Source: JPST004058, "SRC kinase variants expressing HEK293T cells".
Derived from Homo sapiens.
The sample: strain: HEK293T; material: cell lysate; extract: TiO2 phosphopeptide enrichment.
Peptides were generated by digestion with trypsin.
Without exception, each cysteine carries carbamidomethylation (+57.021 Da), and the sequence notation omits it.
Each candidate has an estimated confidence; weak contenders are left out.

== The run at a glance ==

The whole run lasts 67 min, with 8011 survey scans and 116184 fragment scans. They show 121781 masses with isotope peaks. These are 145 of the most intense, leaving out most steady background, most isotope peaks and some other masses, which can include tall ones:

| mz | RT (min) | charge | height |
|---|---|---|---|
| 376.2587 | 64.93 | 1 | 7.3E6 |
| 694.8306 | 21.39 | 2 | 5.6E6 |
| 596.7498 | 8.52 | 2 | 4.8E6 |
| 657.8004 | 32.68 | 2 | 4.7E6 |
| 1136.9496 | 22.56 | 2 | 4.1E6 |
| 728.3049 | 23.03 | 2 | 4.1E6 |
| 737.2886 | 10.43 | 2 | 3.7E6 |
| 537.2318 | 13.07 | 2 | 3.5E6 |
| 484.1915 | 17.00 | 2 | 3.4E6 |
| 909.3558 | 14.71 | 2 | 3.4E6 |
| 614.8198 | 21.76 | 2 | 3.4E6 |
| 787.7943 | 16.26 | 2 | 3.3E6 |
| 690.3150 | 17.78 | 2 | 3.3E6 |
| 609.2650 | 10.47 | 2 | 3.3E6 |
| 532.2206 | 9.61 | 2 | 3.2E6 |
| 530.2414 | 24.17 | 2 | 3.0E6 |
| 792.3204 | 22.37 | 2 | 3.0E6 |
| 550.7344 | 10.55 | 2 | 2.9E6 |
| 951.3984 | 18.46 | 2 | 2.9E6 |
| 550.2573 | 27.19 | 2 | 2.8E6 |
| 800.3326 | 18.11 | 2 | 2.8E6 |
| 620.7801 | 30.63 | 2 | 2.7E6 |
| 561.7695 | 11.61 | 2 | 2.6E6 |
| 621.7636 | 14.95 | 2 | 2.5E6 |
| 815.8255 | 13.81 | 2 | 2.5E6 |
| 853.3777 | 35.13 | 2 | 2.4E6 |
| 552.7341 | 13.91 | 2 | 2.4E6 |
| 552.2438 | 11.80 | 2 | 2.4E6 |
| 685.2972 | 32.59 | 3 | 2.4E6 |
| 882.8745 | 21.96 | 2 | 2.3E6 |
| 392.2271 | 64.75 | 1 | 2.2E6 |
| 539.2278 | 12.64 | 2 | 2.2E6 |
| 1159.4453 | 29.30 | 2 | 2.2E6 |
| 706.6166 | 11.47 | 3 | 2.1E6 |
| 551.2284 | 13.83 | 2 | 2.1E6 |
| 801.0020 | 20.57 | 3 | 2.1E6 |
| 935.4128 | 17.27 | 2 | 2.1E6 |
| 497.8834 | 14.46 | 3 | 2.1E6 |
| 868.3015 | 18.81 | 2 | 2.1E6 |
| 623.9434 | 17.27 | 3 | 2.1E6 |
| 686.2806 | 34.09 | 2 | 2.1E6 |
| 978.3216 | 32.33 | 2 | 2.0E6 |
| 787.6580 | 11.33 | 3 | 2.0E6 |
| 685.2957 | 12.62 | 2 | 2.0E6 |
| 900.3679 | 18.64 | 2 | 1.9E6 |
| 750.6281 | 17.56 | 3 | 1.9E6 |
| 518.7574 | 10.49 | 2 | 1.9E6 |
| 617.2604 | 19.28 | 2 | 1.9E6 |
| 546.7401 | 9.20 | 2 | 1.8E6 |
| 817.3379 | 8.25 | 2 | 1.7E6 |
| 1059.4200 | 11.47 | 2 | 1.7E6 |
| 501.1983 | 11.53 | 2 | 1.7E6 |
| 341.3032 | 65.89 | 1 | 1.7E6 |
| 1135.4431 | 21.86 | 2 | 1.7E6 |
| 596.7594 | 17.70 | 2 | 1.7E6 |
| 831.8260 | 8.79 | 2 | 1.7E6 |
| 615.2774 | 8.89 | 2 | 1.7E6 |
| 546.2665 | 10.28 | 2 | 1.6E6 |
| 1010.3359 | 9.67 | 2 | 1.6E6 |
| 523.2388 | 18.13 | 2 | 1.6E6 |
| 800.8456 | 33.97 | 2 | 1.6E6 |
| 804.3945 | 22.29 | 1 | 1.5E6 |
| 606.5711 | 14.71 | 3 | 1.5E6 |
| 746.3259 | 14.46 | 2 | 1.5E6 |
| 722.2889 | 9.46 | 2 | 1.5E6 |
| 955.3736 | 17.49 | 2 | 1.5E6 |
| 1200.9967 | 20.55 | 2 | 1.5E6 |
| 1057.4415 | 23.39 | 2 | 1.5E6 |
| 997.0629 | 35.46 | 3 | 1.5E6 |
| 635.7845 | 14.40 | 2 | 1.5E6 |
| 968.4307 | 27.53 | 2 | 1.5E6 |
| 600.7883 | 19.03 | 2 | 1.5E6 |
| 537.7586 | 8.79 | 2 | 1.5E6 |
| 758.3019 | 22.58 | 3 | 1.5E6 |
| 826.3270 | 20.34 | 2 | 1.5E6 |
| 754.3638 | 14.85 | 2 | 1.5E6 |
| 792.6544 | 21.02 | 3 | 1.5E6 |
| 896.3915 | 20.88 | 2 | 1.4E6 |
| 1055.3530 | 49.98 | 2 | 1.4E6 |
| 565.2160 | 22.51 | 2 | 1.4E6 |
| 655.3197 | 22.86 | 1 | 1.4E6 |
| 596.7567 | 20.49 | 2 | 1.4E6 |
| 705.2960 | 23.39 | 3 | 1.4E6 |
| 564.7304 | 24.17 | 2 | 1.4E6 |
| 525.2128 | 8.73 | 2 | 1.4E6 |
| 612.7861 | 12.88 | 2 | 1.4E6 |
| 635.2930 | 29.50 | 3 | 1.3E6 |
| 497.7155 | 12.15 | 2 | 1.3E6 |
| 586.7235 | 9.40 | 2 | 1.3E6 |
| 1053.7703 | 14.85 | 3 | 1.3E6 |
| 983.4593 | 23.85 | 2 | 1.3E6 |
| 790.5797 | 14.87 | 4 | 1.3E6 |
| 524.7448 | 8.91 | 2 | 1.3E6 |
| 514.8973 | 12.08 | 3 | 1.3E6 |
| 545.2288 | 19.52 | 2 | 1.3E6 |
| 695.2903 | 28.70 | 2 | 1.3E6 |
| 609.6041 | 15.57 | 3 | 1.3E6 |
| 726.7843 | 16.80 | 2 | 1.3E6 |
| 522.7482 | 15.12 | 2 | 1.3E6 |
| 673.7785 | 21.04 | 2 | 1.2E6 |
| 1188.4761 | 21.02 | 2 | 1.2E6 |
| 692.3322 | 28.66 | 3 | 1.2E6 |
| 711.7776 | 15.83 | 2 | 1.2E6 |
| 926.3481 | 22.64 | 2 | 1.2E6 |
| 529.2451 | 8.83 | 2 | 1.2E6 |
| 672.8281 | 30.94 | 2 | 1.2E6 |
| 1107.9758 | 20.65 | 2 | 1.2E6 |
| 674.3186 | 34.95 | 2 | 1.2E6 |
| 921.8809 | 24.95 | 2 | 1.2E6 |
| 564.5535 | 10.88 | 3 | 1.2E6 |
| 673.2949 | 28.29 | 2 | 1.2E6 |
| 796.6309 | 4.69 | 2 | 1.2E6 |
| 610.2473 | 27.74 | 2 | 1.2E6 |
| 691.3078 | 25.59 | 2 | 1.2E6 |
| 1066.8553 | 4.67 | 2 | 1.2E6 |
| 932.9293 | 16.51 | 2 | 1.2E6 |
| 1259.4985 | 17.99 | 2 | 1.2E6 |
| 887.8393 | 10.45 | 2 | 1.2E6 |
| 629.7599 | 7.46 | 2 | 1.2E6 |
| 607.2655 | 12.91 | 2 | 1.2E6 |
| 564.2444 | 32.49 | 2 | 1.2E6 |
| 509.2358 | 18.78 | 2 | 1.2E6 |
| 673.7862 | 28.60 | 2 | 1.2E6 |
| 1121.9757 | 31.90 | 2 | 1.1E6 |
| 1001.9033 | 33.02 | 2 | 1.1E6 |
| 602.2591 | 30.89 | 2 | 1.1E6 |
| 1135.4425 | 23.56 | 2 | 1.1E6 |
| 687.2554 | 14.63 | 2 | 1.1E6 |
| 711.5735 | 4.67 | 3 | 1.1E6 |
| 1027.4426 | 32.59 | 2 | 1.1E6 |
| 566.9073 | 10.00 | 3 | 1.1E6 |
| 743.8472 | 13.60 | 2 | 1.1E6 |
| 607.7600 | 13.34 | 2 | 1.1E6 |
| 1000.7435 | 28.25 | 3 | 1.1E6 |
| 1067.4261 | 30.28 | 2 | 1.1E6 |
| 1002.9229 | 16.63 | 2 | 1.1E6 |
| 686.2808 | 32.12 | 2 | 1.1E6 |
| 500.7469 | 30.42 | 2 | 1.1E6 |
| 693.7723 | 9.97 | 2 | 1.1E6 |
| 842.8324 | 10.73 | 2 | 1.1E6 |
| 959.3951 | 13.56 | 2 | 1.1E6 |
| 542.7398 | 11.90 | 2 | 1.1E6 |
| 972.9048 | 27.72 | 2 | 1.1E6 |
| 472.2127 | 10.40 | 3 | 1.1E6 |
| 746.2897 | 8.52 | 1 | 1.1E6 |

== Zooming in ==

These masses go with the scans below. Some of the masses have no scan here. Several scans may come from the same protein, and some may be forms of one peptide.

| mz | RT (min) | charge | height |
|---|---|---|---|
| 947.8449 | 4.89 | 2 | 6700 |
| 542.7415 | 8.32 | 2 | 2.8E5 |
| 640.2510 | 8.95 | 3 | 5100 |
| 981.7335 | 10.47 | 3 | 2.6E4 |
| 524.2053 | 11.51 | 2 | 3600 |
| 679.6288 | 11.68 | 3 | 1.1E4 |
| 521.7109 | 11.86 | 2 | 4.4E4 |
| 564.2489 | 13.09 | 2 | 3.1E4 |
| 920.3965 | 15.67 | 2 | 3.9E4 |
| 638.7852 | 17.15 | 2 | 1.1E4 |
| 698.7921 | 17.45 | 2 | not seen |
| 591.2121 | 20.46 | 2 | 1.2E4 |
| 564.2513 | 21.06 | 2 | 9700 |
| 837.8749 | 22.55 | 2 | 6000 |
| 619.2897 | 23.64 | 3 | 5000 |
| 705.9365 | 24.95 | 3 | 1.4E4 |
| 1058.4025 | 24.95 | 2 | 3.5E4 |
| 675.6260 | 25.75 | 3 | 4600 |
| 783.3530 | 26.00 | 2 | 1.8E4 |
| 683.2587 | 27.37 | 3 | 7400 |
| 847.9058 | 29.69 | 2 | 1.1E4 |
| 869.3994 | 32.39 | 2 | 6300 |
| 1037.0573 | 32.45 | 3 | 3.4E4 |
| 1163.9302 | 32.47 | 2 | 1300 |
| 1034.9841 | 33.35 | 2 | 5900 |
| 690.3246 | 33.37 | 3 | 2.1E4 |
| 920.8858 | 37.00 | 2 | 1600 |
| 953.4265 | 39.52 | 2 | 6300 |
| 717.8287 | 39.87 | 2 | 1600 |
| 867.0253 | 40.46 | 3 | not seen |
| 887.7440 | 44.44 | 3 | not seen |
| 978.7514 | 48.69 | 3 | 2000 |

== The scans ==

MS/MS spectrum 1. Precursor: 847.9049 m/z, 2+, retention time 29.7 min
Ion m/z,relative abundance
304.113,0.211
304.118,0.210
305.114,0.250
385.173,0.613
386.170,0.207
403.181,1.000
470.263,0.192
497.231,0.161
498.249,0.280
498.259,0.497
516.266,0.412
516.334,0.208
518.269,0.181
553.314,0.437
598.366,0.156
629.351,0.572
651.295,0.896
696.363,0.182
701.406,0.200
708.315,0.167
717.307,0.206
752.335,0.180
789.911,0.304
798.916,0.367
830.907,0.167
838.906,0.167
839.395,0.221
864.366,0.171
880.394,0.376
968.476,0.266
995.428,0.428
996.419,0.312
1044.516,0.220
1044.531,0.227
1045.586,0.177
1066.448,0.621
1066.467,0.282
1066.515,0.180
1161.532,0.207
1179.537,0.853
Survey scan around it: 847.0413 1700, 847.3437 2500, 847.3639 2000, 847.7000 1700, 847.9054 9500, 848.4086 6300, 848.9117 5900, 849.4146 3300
Assignments: 651.295 is y5 | 752.335 is y6 | 880.394 is y7 | 995.428 is y8 | 1066.448 is y9 | 1179.537 is y10 | 696.363 is y12++ | 304.113 is b3 | 403.181 is b4 | 516.266 is b5 | 629.351 is b6 | 1044.516 is b10 | 553.314 is y5-H3PO4 | 968.476 is y9-H3PO4 | 1161.532 is y10-H2O | 385.173 is b4-H2O | 498.259 is b5-H2O | 798.916 is parent-H3PO4++ | 838.906 is parent-H2O++ | 839.395 is parent-NH3++
Proposed sequence: TDSVIIADQTPT[Phospho]PTR, probability 70% / TDSVIIADQTPTPT[Phospho]R, probability 30%
The peaks do not settle the modification site.
Protein: Cyclic AMP-dependent transcription factor ATF-7 (ATF7, P17544)

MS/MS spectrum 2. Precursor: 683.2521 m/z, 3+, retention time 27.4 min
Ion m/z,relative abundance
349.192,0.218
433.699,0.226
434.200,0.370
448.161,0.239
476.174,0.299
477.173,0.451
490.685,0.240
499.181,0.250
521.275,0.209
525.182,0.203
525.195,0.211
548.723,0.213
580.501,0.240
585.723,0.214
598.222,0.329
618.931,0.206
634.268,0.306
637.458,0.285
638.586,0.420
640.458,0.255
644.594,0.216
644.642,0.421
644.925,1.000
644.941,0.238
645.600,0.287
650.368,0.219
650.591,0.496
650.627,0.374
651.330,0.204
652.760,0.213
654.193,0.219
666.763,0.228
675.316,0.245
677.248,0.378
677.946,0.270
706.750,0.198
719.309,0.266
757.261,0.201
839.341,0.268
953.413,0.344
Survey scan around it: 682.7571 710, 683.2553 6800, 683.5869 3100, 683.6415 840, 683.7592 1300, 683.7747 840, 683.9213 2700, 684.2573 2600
Assignments: 719.309 is y5 | 433.699 is y6++ | 953.413 is y7 | 634.268 is y10++ | 548.723 is y8-NH3++ | 499.181 is b10-H3PO4++ | 666.763 is b13-H3PO4++ | 706.750 is b13-H2O++ | 650.591 is parent-H3PO4+++ | 677.248 is parent-H2O+++
Proposed sequence: GHGTCTS[Phospho]PGCSFTY[Phospho]VTR, probability 50% / GHGTCTS[Phospho]PGCSFT[Phospho]YVTR, probability 15% / GHGTCT[Phospho]SPGCSFTY[Phospho]VTR, probability 10% / GHGT[Phospho]CTSPGCSFTY[Phospho]VTR, probability 5% / other, probability 20%
The peaks do not settle the modification site.
Protein: HMG domain-containing protein 3 (HMGXB3, Q12766), if the peptide is right

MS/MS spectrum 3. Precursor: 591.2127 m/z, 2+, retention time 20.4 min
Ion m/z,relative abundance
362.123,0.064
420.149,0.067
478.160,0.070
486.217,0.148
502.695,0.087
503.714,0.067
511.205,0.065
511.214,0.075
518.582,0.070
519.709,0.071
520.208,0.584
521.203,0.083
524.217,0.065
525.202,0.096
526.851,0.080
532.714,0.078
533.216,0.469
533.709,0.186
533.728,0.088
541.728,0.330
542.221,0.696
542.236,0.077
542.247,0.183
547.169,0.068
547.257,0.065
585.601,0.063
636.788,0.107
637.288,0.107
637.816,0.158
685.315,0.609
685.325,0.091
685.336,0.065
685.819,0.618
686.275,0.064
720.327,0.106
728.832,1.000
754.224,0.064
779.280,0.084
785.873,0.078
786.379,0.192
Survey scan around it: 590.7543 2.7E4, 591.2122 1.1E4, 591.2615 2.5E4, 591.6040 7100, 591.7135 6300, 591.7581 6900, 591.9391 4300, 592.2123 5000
Assignments: 779.280 is y6 | 542.221 is parent-H3PO4++
Proposed sequence: SEDAS[Phospho]CFSAK, probability 35% / SEDASCFS[Phospho]AK, probability 15% / other, probability 50%
The peaks do not settle the modification site.
Protein: YEATS domain-containing protein 2 (YEATS2, Q9ULM3), if the peptide is right

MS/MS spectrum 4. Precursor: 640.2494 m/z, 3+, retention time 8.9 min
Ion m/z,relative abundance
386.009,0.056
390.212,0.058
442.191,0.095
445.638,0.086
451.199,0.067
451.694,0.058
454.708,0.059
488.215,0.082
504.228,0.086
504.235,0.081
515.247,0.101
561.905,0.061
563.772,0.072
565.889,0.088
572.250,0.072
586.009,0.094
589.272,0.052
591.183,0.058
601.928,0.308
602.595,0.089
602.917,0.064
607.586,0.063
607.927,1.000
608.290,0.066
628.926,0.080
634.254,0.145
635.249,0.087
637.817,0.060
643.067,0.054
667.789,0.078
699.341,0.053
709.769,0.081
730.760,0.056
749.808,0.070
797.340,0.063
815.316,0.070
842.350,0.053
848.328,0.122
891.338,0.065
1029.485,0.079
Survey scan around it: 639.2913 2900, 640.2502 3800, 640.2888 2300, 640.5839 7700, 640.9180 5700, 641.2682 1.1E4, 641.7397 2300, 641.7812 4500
Assignments: 891.338 is y13++ | 451.199 is b8++ | 1029.485 is b9 | 515.247 is b9++ | 563.772 is b10++ | 442.191 is b8-H2O++ | 607.586 is parent-H3PO4+++
Proposed sequence: HSHVHTSDKPY[Phospho]Y[Phospho]CK, probability 90%
Protein: Zinc finger protein ZIC 5 (ZIC5, Q96T25)

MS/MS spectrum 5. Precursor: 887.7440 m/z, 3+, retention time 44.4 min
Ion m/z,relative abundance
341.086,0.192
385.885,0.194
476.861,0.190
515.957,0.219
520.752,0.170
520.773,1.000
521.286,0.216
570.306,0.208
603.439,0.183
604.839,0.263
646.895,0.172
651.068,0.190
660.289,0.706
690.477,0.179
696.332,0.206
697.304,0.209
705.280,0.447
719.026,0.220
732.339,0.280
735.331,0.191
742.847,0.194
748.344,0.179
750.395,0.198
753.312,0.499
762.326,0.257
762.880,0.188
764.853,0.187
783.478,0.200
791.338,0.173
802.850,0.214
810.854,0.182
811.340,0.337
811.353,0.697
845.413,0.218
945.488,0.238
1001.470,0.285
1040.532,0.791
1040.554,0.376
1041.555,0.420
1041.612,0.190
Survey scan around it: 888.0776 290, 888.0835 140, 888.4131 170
Assignments: 660.289 is y6 | 1040.532 is y10 | 520.773 is y10++ | 570.306 is y11++ | 705.280 is b11++ | 811.353 is b13++ | 1001.470 is b17++ | 753.312 is b12-NH3++ | 802.850 is b13-NH3++ | 341.086 is internal PY[Phospho]
Proposed sequence: FNDEHIPESPY[Phospho]LVPVIAPSDDAR, probability 40% / FNDEHIPES[Phospho]PYLVPVIAPSDDAR, probability 15% / other, probability 45%
The peaks do not settle the modification site.
Protein: Filamin-B (FLNB, O75369), if the peptide is right

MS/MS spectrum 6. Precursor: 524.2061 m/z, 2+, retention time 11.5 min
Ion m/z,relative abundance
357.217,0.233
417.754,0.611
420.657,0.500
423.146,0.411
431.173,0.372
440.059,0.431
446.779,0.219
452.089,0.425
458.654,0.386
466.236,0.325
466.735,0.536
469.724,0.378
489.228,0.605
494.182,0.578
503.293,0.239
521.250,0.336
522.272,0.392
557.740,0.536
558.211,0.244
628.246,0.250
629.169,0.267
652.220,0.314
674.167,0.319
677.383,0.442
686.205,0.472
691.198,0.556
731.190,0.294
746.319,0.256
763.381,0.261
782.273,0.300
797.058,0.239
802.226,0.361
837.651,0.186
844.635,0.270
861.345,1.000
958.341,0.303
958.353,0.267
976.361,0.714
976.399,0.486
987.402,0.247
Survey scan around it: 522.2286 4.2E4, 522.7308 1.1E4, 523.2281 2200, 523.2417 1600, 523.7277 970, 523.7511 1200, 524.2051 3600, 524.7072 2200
Assignments: 746.319 is y5 | 861.345 is y6 | 431.173 is y6++ | 976.361 is y7 | 674.167 is b5 | 802.226 is b6 | 357.217 is y3-NH3 | 958.353 is y7-H2O
Proposed sequence: ADDY[Phospho]EQVK, probability 99%
Protein: V-type proton ATPase subunit d 1 (ATP6V0D1, P61421)

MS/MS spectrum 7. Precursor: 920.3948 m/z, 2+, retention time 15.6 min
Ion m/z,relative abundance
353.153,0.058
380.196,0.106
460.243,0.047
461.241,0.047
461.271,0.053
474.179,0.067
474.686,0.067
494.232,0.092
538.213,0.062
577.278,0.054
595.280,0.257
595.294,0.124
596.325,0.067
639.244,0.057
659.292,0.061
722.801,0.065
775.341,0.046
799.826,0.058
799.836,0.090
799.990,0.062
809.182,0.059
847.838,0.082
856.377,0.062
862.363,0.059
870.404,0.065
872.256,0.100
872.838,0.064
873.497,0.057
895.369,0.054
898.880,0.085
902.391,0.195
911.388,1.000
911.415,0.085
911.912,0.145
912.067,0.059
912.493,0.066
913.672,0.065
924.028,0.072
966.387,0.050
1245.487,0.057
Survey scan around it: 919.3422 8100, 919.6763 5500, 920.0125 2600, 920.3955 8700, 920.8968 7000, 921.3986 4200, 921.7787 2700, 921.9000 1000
Assignments: 460.243 is y4 | 1245.487 is y11 | 380.196 is b3 | 494.232 is b4 | 595.280 is b5 | 659.292 is y6-NH3 | 577.278 is b5-H2O | 538.213 is b9-H2O++ | 911.388 is parent-H2O++ | 353.153 is internal HNT
Proposed sequence: ELHNTPY[Phospho]GTASEPSEK, probability 50% / ELHNTPYGTAS[Phospho]EPSEK, probability 25% / ELHNTPYGT[Phospho]ASEPSEK, probability 10% / other, probability 15%
The peaks do not settle the modification site.
Protein: BTB/POZ domain-containing protein KCTD5 (KCTD5, Q9NXV2)

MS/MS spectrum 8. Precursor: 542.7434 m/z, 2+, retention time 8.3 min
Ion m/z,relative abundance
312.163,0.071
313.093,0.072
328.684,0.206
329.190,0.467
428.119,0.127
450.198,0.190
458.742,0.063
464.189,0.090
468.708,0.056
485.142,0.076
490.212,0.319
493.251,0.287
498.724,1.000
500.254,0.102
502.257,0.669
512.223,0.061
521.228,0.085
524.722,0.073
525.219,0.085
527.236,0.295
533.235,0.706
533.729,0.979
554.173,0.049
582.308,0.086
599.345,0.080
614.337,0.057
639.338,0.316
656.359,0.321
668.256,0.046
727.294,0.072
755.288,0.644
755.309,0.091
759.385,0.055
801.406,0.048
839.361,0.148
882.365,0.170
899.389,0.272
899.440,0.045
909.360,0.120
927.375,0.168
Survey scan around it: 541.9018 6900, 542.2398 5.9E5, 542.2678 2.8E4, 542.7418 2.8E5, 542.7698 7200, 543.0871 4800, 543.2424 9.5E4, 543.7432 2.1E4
Assignments: 329.190 is y3 | 599.345 is y6 | 656.359 is y7 | 328.684 is y7++ | 899.389 is y8 | 450.198 is y8++ | 498.724 is y9++ | 428.119 is b3 | 485.142 is b4 | 755.288 is b7 | 909.360 is b9 | 312.163 is y3-NH3 | 582.308 is y6-NH3 | 639.338 is y7-NH3 | 882.365 is y8-NH3 | 490.212 is y9-NH3++ | 727.294 is a7 | 493.251 is parent-H3PO4++ | 533.235 is parent-H2O++ | 533.729 is parent-NH3++ | 668.256 is internal PY[Phospho]GGGR
Proposed sequence: SPY[Phospho]GGGRPGR via the M+1 peak, probability 90%
Protein: Small ribosomal subunit protein uS4 (RPS9, P46781)

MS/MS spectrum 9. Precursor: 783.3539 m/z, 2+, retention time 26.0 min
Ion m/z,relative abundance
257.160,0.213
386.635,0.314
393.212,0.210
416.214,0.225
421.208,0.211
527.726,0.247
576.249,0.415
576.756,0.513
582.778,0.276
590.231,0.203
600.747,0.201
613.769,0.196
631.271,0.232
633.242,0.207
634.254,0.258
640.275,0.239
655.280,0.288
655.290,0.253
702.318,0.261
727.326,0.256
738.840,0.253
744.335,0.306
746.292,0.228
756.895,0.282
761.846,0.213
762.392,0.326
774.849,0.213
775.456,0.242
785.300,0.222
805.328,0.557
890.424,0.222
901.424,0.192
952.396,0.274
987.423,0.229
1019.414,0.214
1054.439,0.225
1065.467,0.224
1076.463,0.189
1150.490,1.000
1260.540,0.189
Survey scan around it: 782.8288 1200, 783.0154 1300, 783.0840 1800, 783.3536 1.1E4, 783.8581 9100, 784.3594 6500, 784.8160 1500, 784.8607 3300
Assignments: 633.242 is y4 | 805.328 is y6 | 952.396 is y7 | 1150.490 is y9 | 416.214 is b4 | 1260.540 is y10-H2O | 631.271 is y10-NH3++ | 774.849 is parent-NH3++ | 421.208 is internal TFTA
Proposed sequence: TSVQPTFTASQY[Phospho]R, probability 90%
Protein: E3 ubiquitin-protein ligase UBR4 (UBR4, Q5T4S7)

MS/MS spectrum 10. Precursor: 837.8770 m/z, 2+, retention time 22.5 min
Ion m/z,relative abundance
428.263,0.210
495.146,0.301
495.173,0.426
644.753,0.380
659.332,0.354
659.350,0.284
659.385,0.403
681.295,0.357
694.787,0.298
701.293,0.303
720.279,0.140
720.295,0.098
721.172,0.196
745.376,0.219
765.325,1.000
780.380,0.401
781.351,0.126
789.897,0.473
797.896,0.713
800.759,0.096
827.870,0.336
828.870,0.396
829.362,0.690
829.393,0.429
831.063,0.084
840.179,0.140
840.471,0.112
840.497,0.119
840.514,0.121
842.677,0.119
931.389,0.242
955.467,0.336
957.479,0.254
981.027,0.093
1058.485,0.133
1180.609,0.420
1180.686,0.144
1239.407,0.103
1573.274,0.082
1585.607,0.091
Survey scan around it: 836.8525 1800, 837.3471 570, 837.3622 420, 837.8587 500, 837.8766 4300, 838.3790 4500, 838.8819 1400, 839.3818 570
Assignments: 955.467 is y7 | 1180.609 is y9 | 659.332 is y10++ | 495.146 is b3 | 720.279 is b5 | 931.389 is b7 | 828.870 is parent-H2O++ | 829.362 is parent-NH3++
Proposed sequence: Y[Phospho]NHPKPNLLY[Phospho]QK, probability 90%
Protein: G patch domain-containing protein 4 (GPATCH4, Q5T3I0)

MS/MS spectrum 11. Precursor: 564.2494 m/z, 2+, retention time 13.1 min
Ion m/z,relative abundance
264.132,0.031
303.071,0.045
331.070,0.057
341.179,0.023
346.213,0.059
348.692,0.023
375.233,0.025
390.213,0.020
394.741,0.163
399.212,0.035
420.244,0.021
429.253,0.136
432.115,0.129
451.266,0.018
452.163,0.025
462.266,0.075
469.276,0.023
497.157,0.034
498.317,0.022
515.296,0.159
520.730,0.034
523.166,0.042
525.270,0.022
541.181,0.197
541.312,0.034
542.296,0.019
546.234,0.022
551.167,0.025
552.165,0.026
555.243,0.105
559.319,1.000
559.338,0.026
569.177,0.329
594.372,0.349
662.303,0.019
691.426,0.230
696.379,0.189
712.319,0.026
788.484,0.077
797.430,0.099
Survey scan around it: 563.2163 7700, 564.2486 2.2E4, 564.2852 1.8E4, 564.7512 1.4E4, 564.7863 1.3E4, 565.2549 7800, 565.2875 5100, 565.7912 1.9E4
Assignments: 375.233 is y3 | 462.266 is y4 | 559.319 is y5 | 696.379 is y6 | 348.692 is y6++ | 797.430 is y7 | 399.212 is y7++ | 520.730 is y8++ | 331.070 is b2 | 432.115 is b3 | 569.177 is b4 | 541.312 is y5-H2O | 542.296 is y5-NH3 | 390.213 is y7-H2O++ | 551.167 is b4-H2O | 303.071 is a2 | 541.181 is a4 | 555.243 is parent-H2O++
Proposed sequence: SY[Phospho]THPSSLR, probability 99%
Protein: Zinc finger protein ZIC 5 (ZIC5, Q96T25) (or a close relative)

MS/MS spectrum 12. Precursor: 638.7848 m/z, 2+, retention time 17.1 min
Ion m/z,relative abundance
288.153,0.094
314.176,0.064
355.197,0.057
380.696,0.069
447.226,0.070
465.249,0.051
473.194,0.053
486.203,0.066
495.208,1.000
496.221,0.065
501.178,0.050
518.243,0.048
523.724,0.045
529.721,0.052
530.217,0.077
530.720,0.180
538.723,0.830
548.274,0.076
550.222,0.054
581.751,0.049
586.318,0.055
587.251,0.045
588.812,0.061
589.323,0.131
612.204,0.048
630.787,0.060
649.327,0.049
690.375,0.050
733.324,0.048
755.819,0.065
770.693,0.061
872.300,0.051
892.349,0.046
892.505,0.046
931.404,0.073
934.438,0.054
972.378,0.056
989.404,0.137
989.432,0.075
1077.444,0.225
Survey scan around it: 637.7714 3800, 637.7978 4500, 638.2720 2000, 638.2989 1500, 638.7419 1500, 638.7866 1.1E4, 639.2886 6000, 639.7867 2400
Assignments: 447.226 is y4 | 548.274 is y5 | 649.327 is y6 | 892.349 is y7 | 989.404 is y8 | 495.208 is y8++ | 538.723 is y9++ | 288.153 is b3 | 972.378 is y8-NH3 | 486.203 is y8-H2O++ | 529.721 is y9-H2O++ | 530.217 is y9-NH3++
Proposed sequence: SLSPY[Phospho]TTSANR, probability 99%
Protein: Metastasis-associated protein MTA2 (MTA2, O94776)

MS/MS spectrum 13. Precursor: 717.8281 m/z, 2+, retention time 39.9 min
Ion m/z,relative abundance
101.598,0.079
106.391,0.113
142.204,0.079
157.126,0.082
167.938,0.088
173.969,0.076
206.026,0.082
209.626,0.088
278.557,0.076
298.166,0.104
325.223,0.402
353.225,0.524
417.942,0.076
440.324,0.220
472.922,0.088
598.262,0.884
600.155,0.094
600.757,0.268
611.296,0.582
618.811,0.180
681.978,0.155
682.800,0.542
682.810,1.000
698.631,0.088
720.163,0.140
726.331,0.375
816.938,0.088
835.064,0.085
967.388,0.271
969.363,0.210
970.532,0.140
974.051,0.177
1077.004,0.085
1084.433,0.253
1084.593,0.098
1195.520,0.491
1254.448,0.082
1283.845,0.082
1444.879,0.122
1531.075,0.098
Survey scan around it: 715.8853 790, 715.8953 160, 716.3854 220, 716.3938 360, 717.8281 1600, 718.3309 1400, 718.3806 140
Assignments: 611.296 is y4 | 726.331 is y5 | 969.363 is y6 | 1195.520 is y8 | 598.262 is y8++
Proposed sequence: APAIIY[Phospho]DCYLR, probability 90%
Protein: Fatty acyl-CoA reductase 2 (FAR2, Q96K12)

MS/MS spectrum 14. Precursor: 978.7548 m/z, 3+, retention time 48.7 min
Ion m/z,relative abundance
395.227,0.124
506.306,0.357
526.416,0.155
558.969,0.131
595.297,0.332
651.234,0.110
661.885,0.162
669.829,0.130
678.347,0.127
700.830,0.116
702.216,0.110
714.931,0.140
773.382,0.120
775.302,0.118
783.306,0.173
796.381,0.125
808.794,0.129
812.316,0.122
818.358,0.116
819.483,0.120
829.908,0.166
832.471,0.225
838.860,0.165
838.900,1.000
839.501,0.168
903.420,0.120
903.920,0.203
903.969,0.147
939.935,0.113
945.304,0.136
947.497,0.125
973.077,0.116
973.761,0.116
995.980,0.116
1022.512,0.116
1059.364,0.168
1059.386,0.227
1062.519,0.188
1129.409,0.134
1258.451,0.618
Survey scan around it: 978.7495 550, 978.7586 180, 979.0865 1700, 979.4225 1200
Assignments: 506.306 is y4 | 595.297 is y10++ | 838.900 is y14++ | 903.420 is y15++ | 1129.409 is b10 | 1258.451 is b11 | 973.077 is parent-NH3+++ | 903.920 is y15++ isotope
Proposed sequence: DAAAEY[Phospho]DELAEPQDFQDDPDIIAFR, probability 60% / other, probability 40%
Protein: Dynactin subunit 4 (DCTN4, Q9UJW0), if the peptide is right

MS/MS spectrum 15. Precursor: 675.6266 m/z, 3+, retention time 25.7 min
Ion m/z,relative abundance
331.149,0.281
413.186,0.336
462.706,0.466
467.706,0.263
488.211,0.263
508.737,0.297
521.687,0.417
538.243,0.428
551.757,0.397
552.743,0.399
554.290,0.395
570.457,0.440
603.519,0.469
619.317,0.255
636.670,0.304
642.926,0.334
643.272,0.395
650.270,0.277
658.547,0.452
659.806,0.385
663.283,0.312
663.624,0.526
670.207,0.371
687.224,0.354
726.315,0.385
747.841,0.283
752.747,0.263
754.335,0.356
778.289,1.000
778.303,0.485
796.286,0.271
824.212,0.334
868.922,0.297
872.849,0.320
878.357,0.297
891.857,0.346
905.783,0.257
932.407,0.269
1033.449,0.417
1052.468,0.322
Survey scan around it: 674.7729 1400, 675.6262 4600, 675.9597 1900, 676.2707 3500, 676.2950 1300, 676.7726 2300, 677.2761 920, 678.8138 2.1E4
Assignments: 778.289 is y5 | 538.243 is y8++ | 747.841 is y13++ | 650.270 is b5-H2O | 932.407 is b9-H2O | 1033.449 is b10-H2O
Proposed sequence: ECLQHPGGATPVCVY[Phospho]TR, probability 60% / other, probability 40%
Protein: Tether containing UBX domain for GLUT4 (ASPSCR1, Q9BZE9), if the peptide is right

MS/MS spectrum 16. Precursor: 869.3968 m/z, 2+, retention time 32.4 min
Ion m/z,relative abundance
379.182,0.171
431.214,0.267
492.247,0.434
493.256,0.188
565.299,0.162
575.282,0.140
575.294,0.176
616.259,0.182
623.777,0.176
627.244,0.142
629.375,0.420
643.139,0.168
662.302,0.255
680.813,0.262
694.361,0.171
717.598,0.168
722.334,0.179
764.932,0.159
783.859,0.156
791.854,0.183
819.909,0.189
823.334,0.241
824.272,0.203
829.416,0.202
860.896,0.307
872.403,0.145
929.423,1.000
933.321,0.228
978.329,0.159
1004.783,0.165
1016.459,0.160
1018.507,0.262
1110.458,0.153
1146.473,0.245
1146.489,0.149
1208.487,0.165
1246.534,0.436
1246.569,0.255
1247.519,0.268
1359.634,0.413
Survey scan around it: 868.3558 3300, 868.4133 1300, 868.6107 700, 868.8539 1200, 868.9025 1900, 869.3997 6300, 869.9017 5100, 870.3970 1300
Assignments: 629.375 is y5 | 872.403 is y6 | 929.423 is y7 | 1016.459 is y8 | 1246.534 is y10 | 623.777 is y10++ | 1359.634 is y11 | 492.247 is b5 | 722.334 is b7 | 1208.487 is b11 | 575.282 is b6-H2O | 431.214 is internal LTES
Proposed sequence: TGGYLTESGY[Phospho]VNLQR, probability 99%
Protein: 5'-3' exoribonuclease 2 (XRN2, Q9H0D6)

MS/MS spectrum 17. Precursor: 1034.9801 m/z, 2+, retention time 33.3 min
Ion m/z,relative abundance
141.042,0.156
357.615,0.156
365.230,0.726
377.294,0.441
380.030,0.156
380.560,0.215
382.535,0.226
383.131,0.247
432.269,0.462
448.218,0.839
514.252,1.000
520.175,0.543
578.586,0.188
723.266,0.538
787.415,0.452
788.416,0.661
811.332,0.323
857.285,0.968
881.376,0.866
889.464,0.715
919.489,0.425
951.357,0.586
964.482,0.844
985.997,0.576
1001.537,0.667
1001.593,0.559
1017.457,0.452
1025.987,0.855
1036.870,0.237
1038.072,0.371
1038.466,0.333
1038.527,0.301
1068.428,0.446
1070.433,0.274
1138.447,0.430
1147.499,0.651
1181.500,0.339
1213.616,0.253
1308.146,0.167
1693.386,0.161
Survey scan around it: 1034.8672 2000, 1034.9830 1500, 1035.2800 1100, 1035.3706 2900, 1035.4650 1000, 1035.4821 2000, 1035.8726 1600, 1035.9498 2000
Assignments: 432.269 is y3 | 787.415 is y6 | 1001.537 is y8 | 1213.616 is y10 | 514.252 is b5 | 1068.428 is b9 | 1181.500 is b10 | 985.997 is parent-H3PO4++ | 1025.987 is parent-H2O++
Proposed sequence: AALEEVY[Phospho]PDLTPEETRR, probability 90%
Protein: 5'-3' exoribonuclease 2 (XRN2, Q9H0D6)

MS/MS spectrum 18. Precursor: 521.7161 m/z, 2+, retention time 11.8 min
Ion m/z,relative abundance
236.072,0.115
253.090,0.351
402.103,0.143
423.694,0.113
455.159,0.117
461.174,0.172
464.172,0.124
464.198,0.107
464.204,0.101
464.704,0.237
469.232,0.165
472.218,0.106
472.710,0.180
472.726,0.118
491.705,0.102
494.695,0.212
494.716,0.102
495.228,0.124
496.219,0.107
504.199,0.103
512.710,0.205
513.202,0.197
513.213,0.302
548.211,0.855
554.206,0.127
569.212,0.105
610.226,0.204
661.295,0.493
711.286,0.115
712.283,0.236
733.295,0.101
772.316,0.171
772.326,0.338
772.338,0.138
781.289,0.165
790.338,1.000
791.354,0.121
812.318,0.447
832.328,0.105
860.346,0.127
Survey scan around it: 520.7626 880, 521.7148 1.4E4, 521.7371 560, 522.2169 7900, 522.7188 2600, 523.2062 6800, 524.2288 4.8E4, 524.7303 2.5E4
Assignments: 461.174 is y3 | 548.211 is y4 | 661.295 is y5 | 790.338 is y6 | 464.204 is y7++ | 253.090 is b2 | 495.228 is b4 | 772.326 is y6-H2O | 472.726 is parent-H3PO4++ | 512.710 is parent-H2O++ | 513.202 is parent-NH3++ | 402.103 is internal SY[Phospho]A
Proposed sequence: DHEISY[Phospho]AK, probability 98%
Protein: E3 ubiquitin-protein ligase UBR4 (UBR4, Q5T4S7)

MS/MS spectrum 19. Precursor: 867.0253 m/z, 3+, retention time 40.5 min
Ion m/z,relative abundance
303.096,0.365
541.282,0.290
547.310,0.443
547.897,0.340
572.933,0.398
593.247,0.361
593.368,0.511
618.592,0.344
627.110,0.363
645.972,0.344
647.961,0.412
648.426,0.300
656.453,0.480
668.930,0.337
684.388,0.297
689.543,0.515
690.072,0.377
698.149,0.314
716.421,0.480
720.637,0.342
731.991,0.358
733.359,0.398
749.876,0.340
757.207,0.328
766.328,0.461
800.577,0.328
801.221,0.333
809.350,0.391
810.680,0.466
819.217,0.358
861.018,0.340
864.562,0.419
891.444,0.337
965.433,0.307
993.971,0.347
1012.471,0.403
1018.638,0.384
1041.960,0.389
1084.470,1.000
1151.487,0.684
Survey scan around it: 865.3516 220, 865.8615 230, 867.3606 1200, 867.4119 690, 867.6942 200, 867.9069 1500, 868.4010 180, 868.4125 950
Assignments: 965.433 is y7 | 733.359 is y11++ | 1084.470 is y17++ | 766.328 is y18+++ | 303.096 is b2 | 819.217 is b6 | 801.221 is b6-H2O | 861.018 is parent-H2O+++
Proposed sequence: [Acetyl]-MEESGY[Phospho]ESVLCVKPDVHVY[Phospho]R, probability 85% / other, probability 15%
Protein: Adaptin ear-binding coat-associated protein 2 (NECAP2, Q9NVZ3)

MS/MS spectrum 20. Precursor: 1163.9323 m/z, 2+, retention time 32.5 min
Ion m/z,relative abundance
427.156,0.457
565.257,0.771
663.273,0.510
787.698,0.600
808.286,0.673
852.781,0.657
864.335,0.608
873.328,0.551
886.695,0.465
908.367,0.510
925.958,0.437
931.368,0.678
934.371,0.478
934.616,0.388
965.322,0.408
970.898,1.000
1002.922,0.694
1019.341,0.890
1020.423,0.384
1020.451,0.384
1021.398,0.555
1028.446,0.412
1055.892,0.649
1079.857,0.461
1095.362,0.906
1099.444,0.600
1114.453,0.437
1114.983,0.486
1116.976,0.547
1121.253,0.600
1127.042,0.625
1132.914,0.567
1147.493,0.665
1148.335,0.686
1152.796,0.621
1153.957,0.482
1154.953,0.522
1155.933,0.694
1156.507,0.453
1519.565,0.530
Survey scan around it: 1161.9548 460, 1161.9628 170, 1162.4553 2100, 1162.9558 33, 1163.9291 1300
Assignments: 565.257 is y5 | 808.286 is y6 | 965.322 is b8 | 1519.565 is b12 | 427.156 is b3-H2O
Proposed sequence: HCFSCTDGY[Phospho]VLVY[Phospho]STDSR, probability 45% / HCFS[Phospho]CTDGYVLVY[Phospho]STDSR, probability 5% / other, probability 50%
The peaks do not settle the modification site.
Protein: NF-kappa-B inhibitor-interacting Ras-like protein 2 (NKIRAS2, Q9NYR9), if the peptide is right

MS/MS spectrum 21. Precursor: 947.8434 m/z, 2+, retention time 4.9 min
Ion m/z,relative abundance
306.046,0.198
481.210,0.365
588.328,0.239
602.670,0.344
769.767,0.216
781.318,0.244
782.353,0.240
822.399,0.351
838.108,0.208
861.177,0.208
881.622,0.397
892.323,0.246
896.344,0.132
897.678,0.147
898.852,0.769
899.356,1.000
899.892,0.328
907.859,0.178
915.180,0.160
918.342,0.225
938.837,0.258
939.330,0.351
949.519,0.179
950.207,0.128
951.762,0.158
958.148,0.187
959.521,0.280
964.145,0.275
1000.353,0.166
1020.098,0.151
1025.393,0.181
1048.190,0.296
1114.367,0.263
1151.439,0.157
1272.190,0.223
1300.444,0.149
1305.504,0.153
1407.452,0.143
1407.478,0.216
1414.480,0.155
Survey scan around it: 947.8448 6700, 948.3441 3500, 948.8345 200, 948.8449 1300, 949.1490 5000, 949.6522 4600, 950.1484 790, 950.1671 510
Assignments: 481.210 is y4 | 781.318 is y7 | 896.344 is y8 | 1407.478 is y12 | 1114.367 is b9 | 1414.480 is b12 | 898.852 is parent-H3PO4++ | 938.837 is parent-H2O++ | 939.330 is parent-NH3++ | 899.356 is parent-H3PO4++ isotope
Proposed sequence: RDTDS[Phospho]DTQDANDSSCK, probability 60% / RDTDSDT[Phospho]QDANDSSCK, probability 20% / RDT[Phospho]DSDTQDANDSSCK, probability 5%
The peaks do not settle the modification site.
Protein: Disks large-associated protein 4 (DLGAP4, Q9Y2H0)

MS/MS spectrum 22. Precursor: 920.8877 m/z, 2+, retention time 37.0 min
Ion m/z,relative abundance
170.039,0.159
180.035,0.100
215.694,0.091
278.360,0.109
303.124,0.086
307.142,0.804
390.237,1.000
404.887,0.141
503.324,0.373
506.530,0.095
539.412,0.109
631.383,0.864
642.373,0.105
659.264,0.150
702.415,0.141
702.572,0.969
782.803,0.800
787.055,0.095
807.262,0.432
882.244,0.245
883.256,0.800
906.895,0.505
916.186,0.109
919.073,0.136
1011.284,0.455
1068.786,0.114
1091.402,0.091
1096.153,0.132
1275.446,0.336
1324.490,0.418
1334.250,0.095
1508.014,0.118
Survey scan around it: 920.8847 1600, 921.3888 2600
Assignments: 307.142 is y2 | 882.244 is y6 | 1011.284 is y7 | 782.803 is y12++ | 390.237 is b3 | 631.383 is b5 | 702.415 is b6
Proposed sequence: YILQLAQEY[Phospho]CGDCK, probability 99%
Protein: E3 ubiquitin-protein ligase UBR4 (UBR4, Q5T4S7)

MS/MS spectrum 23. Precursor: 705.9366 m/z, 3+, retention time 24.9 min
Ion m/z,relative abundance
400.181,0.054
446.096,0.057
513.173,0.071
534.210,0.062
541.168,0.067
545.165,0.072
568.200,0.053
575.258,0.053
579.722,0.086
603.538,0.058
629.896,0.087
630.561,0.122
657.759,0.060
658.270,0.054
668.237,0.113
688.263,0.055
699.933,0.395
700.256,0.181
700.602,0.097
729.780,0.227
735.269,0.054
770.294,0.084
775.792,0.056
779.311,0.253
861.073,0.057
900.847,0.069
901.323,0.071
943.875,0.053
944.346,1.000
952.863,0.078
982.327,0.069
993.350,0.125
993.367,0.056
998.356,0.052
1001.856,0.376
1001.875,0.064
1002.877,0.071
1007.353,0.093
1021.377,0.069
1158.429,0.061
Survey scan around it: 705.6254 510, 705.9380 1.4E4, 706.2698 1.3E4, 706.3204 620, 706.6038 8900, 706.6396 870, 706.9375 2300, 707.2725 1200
Assignments: 1021.377 is y7 | 1158.429 is y8 | 579.722 is y8++ | 729.780 is y11++ | 779.311 is y12++ | 944.346 is y14++ | 629.896 is y14+++ | 1001.856 is y15++ | 668.237 is y15+++ | 770.294 is y12-H2O++ | 993.350 is y15-NH3++ | 541.168 is b4-H2O | 699.933 is parent-H2O+++ | 700.256 is parent-NH3+++ | 400.181 is internal VNAD | 446.096 is internal DSY[Phospho] | 545.165 is internal DSY[Phospho]V
Proposed sequence: LDSY[Phospho]VNADHDLY[Phospho]CNTR, probability 85% / other, probability 15%
Protein: Gem-associated protein 8 (GEMIN8, Q9NWZ8)

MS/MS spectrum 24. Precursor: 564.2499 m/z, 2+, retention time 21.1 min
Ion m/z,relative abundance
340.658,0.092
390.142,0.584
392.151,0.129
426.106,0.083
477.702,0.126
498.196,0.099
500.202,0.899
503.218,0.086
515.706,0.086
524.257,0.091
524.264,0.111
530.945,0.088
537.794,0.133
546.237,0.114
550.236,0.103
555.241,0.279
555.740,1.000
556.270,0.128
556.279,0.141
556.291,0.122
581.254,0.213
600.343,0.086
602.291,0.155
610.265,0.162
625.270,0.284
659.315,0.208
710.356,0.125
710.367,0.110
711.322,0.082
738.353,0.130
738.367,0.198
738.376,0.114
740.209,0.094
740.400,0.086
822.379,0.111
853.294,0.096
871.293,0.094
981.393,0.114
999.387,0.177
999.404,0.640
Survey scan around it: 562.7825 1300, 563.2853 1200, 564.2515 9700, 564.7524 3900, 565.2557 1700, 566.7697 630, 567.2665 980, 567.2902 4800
Assignments: 390.142 is y2 | 503.218 is y3 | 602.291 is y4 | 659.315 is y5 | 999.404 is y7 | 500.202 is y7++ | 625.270 is b5 | 738.353 is b6 | 981.393 is b7 | 710.367 is a6 | 555.241 is parent-H2O++ | 555.740 is parent-NH3++ | 610.265 is internal PY[Phospho]GVL | 853.294 is internal PY[Phospho]GVLY[Phospho]
Proposed sequence: KPY[Phospho]GVLY[Phospho]K, probability 99%
Protein: Ribosome production factor 2 homolog (RPF2, Q9H7B2)

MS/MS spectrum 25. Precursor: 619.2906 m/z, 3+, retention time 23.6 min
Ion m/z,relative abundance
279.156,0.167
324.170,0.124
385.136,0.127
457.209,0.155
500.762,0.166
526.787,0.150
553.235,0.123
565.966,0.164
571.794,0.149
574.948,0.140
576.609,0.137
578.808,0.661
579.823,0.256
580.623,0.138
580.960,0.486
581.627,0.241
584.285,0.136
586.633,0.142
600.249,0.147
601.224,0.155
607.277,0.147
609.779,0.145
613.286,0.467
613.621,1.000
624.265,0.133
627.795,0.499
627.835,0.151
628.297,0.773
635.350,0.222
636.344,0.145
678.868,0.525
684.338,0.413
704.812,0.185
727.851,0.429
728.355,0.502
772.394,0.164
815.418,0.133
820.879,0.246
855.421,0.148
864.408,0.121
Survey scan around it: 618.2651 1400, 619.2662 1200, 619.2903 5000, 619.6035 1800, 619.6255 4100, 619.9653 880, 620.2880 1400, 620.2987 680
Assignments: 279.156 is y4++ | 584.285 is y10++ | 627.795 is y11++ | 684.338 is y12++ | 727.851 is y13++ | 820.879 is y15++ | 864.408 is y16++ | 578.808 is y11-H3PO4++ | 635.350 is y12-H3PO4++ | 678.868 is y13-H3PO4++ | 815.418 is y16-H3PO4++ | 385.136 is b4-NH3 | 586.633 is parent-H3PO4+++ | 613.286 is parent-H2O+++ | 613.621 is parent-NH3+++ | 728.355 is y13++ isotope
Proposed sequence: QSGESLSSTALGT[Phospho]PERR, probability 50% / QSGESLSS[Phospho]TALGTPERR, probability 30% / QSGESLSST[Phospho]ALGTPERR, probability 5% / other, probability 15%
The peaks do not settle the modification site.
Protein: Transcription factor SOX-5 (SOX5, P35711)

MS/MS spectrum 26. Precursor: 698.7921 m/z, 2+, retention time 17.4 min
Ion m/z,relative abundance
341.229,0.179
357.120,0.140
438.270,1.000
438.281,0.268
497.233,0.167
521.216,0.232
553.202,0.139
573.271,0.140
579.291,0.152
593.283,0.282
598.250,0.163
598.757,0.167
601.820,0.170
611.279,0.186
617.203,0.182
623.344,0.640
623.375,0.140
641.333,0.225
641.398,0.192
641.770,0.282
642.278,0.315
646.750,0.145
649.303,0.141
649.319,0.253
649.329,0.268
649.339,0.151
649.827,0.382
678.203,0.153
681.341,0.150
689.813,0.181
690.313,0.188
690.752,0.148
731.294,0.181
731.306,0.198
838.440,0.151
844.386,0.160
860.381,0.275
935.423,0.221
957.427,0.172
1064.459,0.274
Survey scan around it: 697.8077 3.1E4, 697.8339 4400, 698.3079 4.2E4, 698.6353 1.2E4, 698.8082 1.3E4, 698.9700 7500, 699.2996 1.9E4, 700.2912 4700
Assignments: 553.202 is y3 | 731.294 is b6 | 844.386 is b7 | 598.250 is b5-H2O
Proposed sequence: RSENEDIYY[Phospho]K, probability 35% / RSENEDIY[Phospho]YK, probability 25% / other, probability 40%
The peaks do not settle the modification site.
Protein: Adhesion G protein-coupled receptor L2 (ADGRL2, O95490), if the peptide is right

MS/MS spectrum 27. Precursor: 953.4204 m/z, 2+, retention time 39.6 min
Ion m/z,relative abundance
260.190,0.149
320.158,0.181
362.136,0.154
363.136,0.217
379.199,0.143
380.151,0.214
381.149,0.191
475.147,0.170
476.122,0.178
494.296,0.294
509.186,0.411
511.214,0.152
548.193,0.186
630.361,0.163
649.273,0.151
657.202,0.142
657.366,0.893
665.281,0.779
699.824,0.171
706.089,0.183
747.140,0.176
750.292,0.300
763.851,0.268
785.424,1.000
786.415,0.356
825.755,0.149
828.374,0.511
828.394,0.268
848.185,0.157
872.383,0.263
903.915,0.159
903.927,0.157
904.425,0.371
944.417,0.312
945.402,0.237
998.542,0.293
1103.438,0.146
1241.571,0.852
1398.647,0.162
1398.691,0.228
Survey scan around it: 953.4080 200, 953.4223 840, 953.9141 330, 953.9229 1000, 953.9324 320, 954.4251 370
Assignments: 494.296 is y4 | 657.366 is y5 | 785.424 is y6 | 998.542 is y8 | 1241.571 is y9 | 763.851 is y12++ | 828.374 is y13++ | 380.151 is b3 | 509.186 is b4 | 665.281 is b6 | 362.136 is b3-H2O | 548.193 is b5-H2O | 904.425 is parent-H3PO4++ | 944.417 is parent-H2O++
Proposed sequence: YSEEGVY[Phospho]NVQYSFIK, probability 99%
Protein: Palmitoyl-protein thioesterase ABHD10, mitochondrial (ABHD10, Q9NUJ1)

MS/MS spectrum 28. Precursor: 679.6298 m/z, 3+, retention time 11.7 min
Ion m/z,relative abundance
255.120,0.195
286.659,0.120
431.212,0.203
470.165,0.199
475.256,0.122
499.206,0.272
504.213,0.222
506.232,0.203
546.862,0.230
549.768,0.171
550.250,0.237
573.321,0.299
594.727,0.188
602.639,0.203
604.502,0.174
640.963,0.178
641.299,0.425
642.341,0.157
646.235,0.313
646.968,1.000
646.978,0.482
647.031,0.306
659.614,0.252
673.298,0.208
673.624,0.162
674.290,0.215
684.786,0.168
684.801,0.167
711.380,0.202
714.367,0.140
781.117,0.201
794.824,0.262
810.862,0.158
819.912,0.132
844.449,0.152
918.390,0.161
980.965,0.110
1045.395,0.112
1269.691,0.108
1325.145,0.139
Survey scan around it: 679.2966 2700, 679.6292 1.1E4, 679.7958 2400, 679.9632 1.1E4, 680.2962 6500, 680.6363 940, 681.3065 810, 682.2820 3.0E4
Assignments: 475.256 is y4 | 286.659 is y5++ | 431.212 is b4 | 844.449 is b7 | 794.824 is y13-H2O++ | 646.968 is parent-H3PO4+++ | 673.624 is parent-H2O+++
Proposed sequence: TTVEERKSS[Phospho]EAS[Phospho]PTAQR, probability 35% / TTVEERKS[Phospho]SEAS[Phospho]PTAQR, probability 35% / T[Phospho]TVEERKSSEAS[Phospho]PTAQR, probability 5% / other, probability 25%
The peaks do not settle the modification site.
Protein: BRCA1-associated protein (BRAP, Q7Z569), if the peptide is right

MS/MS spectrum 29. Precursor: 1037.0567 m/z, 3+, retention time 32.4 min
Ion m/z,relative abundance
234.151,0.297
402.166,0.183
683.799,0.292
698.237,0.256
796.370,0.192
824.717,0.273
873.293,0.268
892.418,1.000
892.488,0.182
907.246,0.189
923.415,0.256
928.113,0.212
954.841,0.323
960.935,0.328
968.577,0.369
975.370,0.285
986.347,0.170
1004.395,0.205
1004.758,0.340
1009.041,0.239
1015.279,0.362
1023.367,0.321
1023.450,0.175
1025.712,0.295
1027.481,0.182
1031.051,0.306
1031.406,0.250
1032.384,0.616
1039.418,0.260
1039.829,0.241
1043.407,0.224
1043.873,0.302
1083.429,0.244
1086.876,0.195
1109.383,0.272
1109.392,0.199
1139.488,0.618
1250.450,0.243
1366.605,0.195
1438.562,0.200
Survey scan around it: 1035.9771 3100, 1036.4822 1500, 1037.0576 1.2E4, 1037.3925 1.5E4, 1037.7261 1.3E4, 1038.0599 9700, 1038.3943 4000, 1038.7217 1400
Assignments: 892.418 is y8 | 1023.450 is y9 | 1366.605 is y12 | 683.799 is y12++ | 698.237 is b6 | 986.347 is b16++ | 1043.873 is b17++ | 1109.383 is b18++ | 1250.450 is b21++ | 1004.395 is parent-H3PO4+++ | 1031.051 is parent-H2O+++ | 1031.406 is parent-NH3+++
Proposed sequence: DHNSEDEDEDKY[Phospho]ADDIDMPGQNFDSK, probability 60% / other, probability 40%
Protein: Pre-mRNA-splicing factor SLU7 (SLU7, O95391), if the peptide is right

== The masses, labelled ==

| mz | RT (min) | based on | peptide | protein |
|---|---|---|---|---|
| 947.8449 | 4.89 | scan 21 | RDTDS[Phospho]DTQDANDSSCK (site uncertain) | DLGAP4 |
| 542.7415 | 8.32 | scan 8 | SPY[Phospho]GGGRPGR via the M+1 peak | RPS9 |
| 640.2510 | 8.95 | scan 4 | HSHVHTSDKPY[Phospho]Y[Phospho]CK | ZIC5 |
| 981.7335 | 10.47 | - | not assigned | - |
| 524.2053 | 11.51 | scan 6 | ADDY[Phospho]EQVK | ATP6V0D1 |
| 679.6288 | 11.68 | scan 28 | TTVEERKSS[Phospho]EAS[Phospho]PTAQR (only a guess) | BRAP, if the peptide is right |
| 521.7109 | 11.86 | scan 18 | DHEISY[Phospho]AK | UBR4 |
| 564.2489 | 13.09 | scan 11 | SY[Phospho]THPSSLR | ZIC5 (or a close relative) |
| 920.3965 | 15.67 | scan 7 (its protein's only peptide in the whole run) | ELHNTPY[Phospho]GTASEPSEK (site uncertain) | KCTD5 (rests on one peptide) |
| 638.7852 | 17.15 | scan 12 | SLSPY[Phospho]TTSANR | MTA2 |
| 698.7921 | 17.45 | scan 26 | RSENEDIYY[Phospho]K (only a guess) | ADGRL2, if the peptide is right |
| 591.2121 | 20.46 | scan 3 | SEDAS[Phospho]CFSAK (only a guess) | YEATS2, if the peptide is right |
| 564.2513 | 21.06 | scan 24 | KPY[Phospho]GVLY[Phospho]K | RPF2 |
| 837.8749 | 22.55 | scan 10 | Y[Phospho]NHPKPNLLY[Phospho]QK | GPATCH4 |
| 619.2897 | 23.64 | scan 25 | QSGESLSSTALGT[Phospho]PERR (site uncertain) | SOX5 |
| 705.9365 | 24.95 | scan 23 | LDSY[Phospho]VNADHDLY[Phospho]CNTR | GEMIN8 |
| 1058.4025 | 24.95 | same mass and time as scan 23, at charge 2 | LDSY[Phospho]VNADHDLY[Phospho]CNTR | GEMIN8 |
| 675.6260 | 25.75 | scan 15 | ECLQHPGGATPVCVY[Phospho]TR (uncertain) | ASPSCR1, if the peptide is right |
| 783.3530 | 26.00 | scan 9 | TSVQPTFTASQY[Phospho]R | UBR4 |
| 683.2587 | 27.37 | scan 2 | GHGTCTS[Phospho]PGCSFTY[Phospho]VTR (only a guess) | HMGXB3, if the peptide is right |
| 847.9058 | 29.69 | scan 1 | TDSVIIADQTPT[Phospho]PTR (site uncertain) | ATF7 |
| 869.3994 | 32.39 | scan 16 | TGGYLTESGY[Phospho]VNLQR | XRN2 |
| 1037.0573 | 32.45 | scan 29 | DHNSEDEDEDKY[Phospho]ADDIDMPGQNFDSK (uncertain) | SLU7, if the peptide is right |
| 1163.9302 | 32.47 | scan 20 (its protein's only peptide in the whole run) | HCFSCTDGY[Phospho]VLVY[Phospho]STDSR (only a guess) | NKIRAS2, if the peptide is right (rests on one peptide) |
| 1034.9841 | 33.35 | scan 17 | AALEEVY[Phospho]PDLTPEETRR | XRN2 |
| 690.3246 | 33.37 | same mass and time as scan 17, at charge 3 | AALEEVY[Phospho]PDLTPEETRR | XRN2 |
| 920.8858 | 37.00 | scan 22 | YILQLAQEY[Phospho]CGDCK | UBR4 |
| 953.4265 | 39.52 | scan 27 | YSEEGVY[Phospho]NVQYSFIK | ABHD10 |
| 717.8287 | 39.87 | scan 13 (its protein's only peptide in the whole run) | APAIIY[Phospho]DCYLR | FAR2 (rests on one peptide) |
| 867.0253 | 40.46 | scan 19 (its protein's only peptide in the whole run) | [Acetyl]-MEESGY[Phospho]ESVLCVKPDVHVY[Phospho]R | NECAP2 (rests on one peptide) |
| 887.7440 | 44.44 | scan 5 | FNDEHIPESPY[Phospho]LVPVIAPSDDAR (only a guess) | FLNB, if the peptide is right |
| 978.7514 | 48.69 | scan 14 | DAAAEY[Phospho]DELAEPQDFQDDPDIIAFR (uncertain) | DCTN4, if the peptide is right |

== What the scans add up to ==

- Scans 4 and 11: 2 peptides of Zinc finger protein ZIC 5 (ZIC5, Q96T25). These scans cover residues 517-530 and 537-545 of its 639 residues. 1 of the peptides could also come from a close relative.
- Scans 9, 18 and 22: 3 peptides of E3 ubiquitin-protein ligase UBR4 (UBR4, Q5T4S7). These scans cover residues 1701-1708, 3795-3808 and 3845-3857 of its 5183 residues.
- Scans 16 and 17: 2 peptides of 5'-3' exoribonuclease 2 (XRN2, Q9H0D6). These scans cover residues 374-388 and 660-676 of its 950 residues.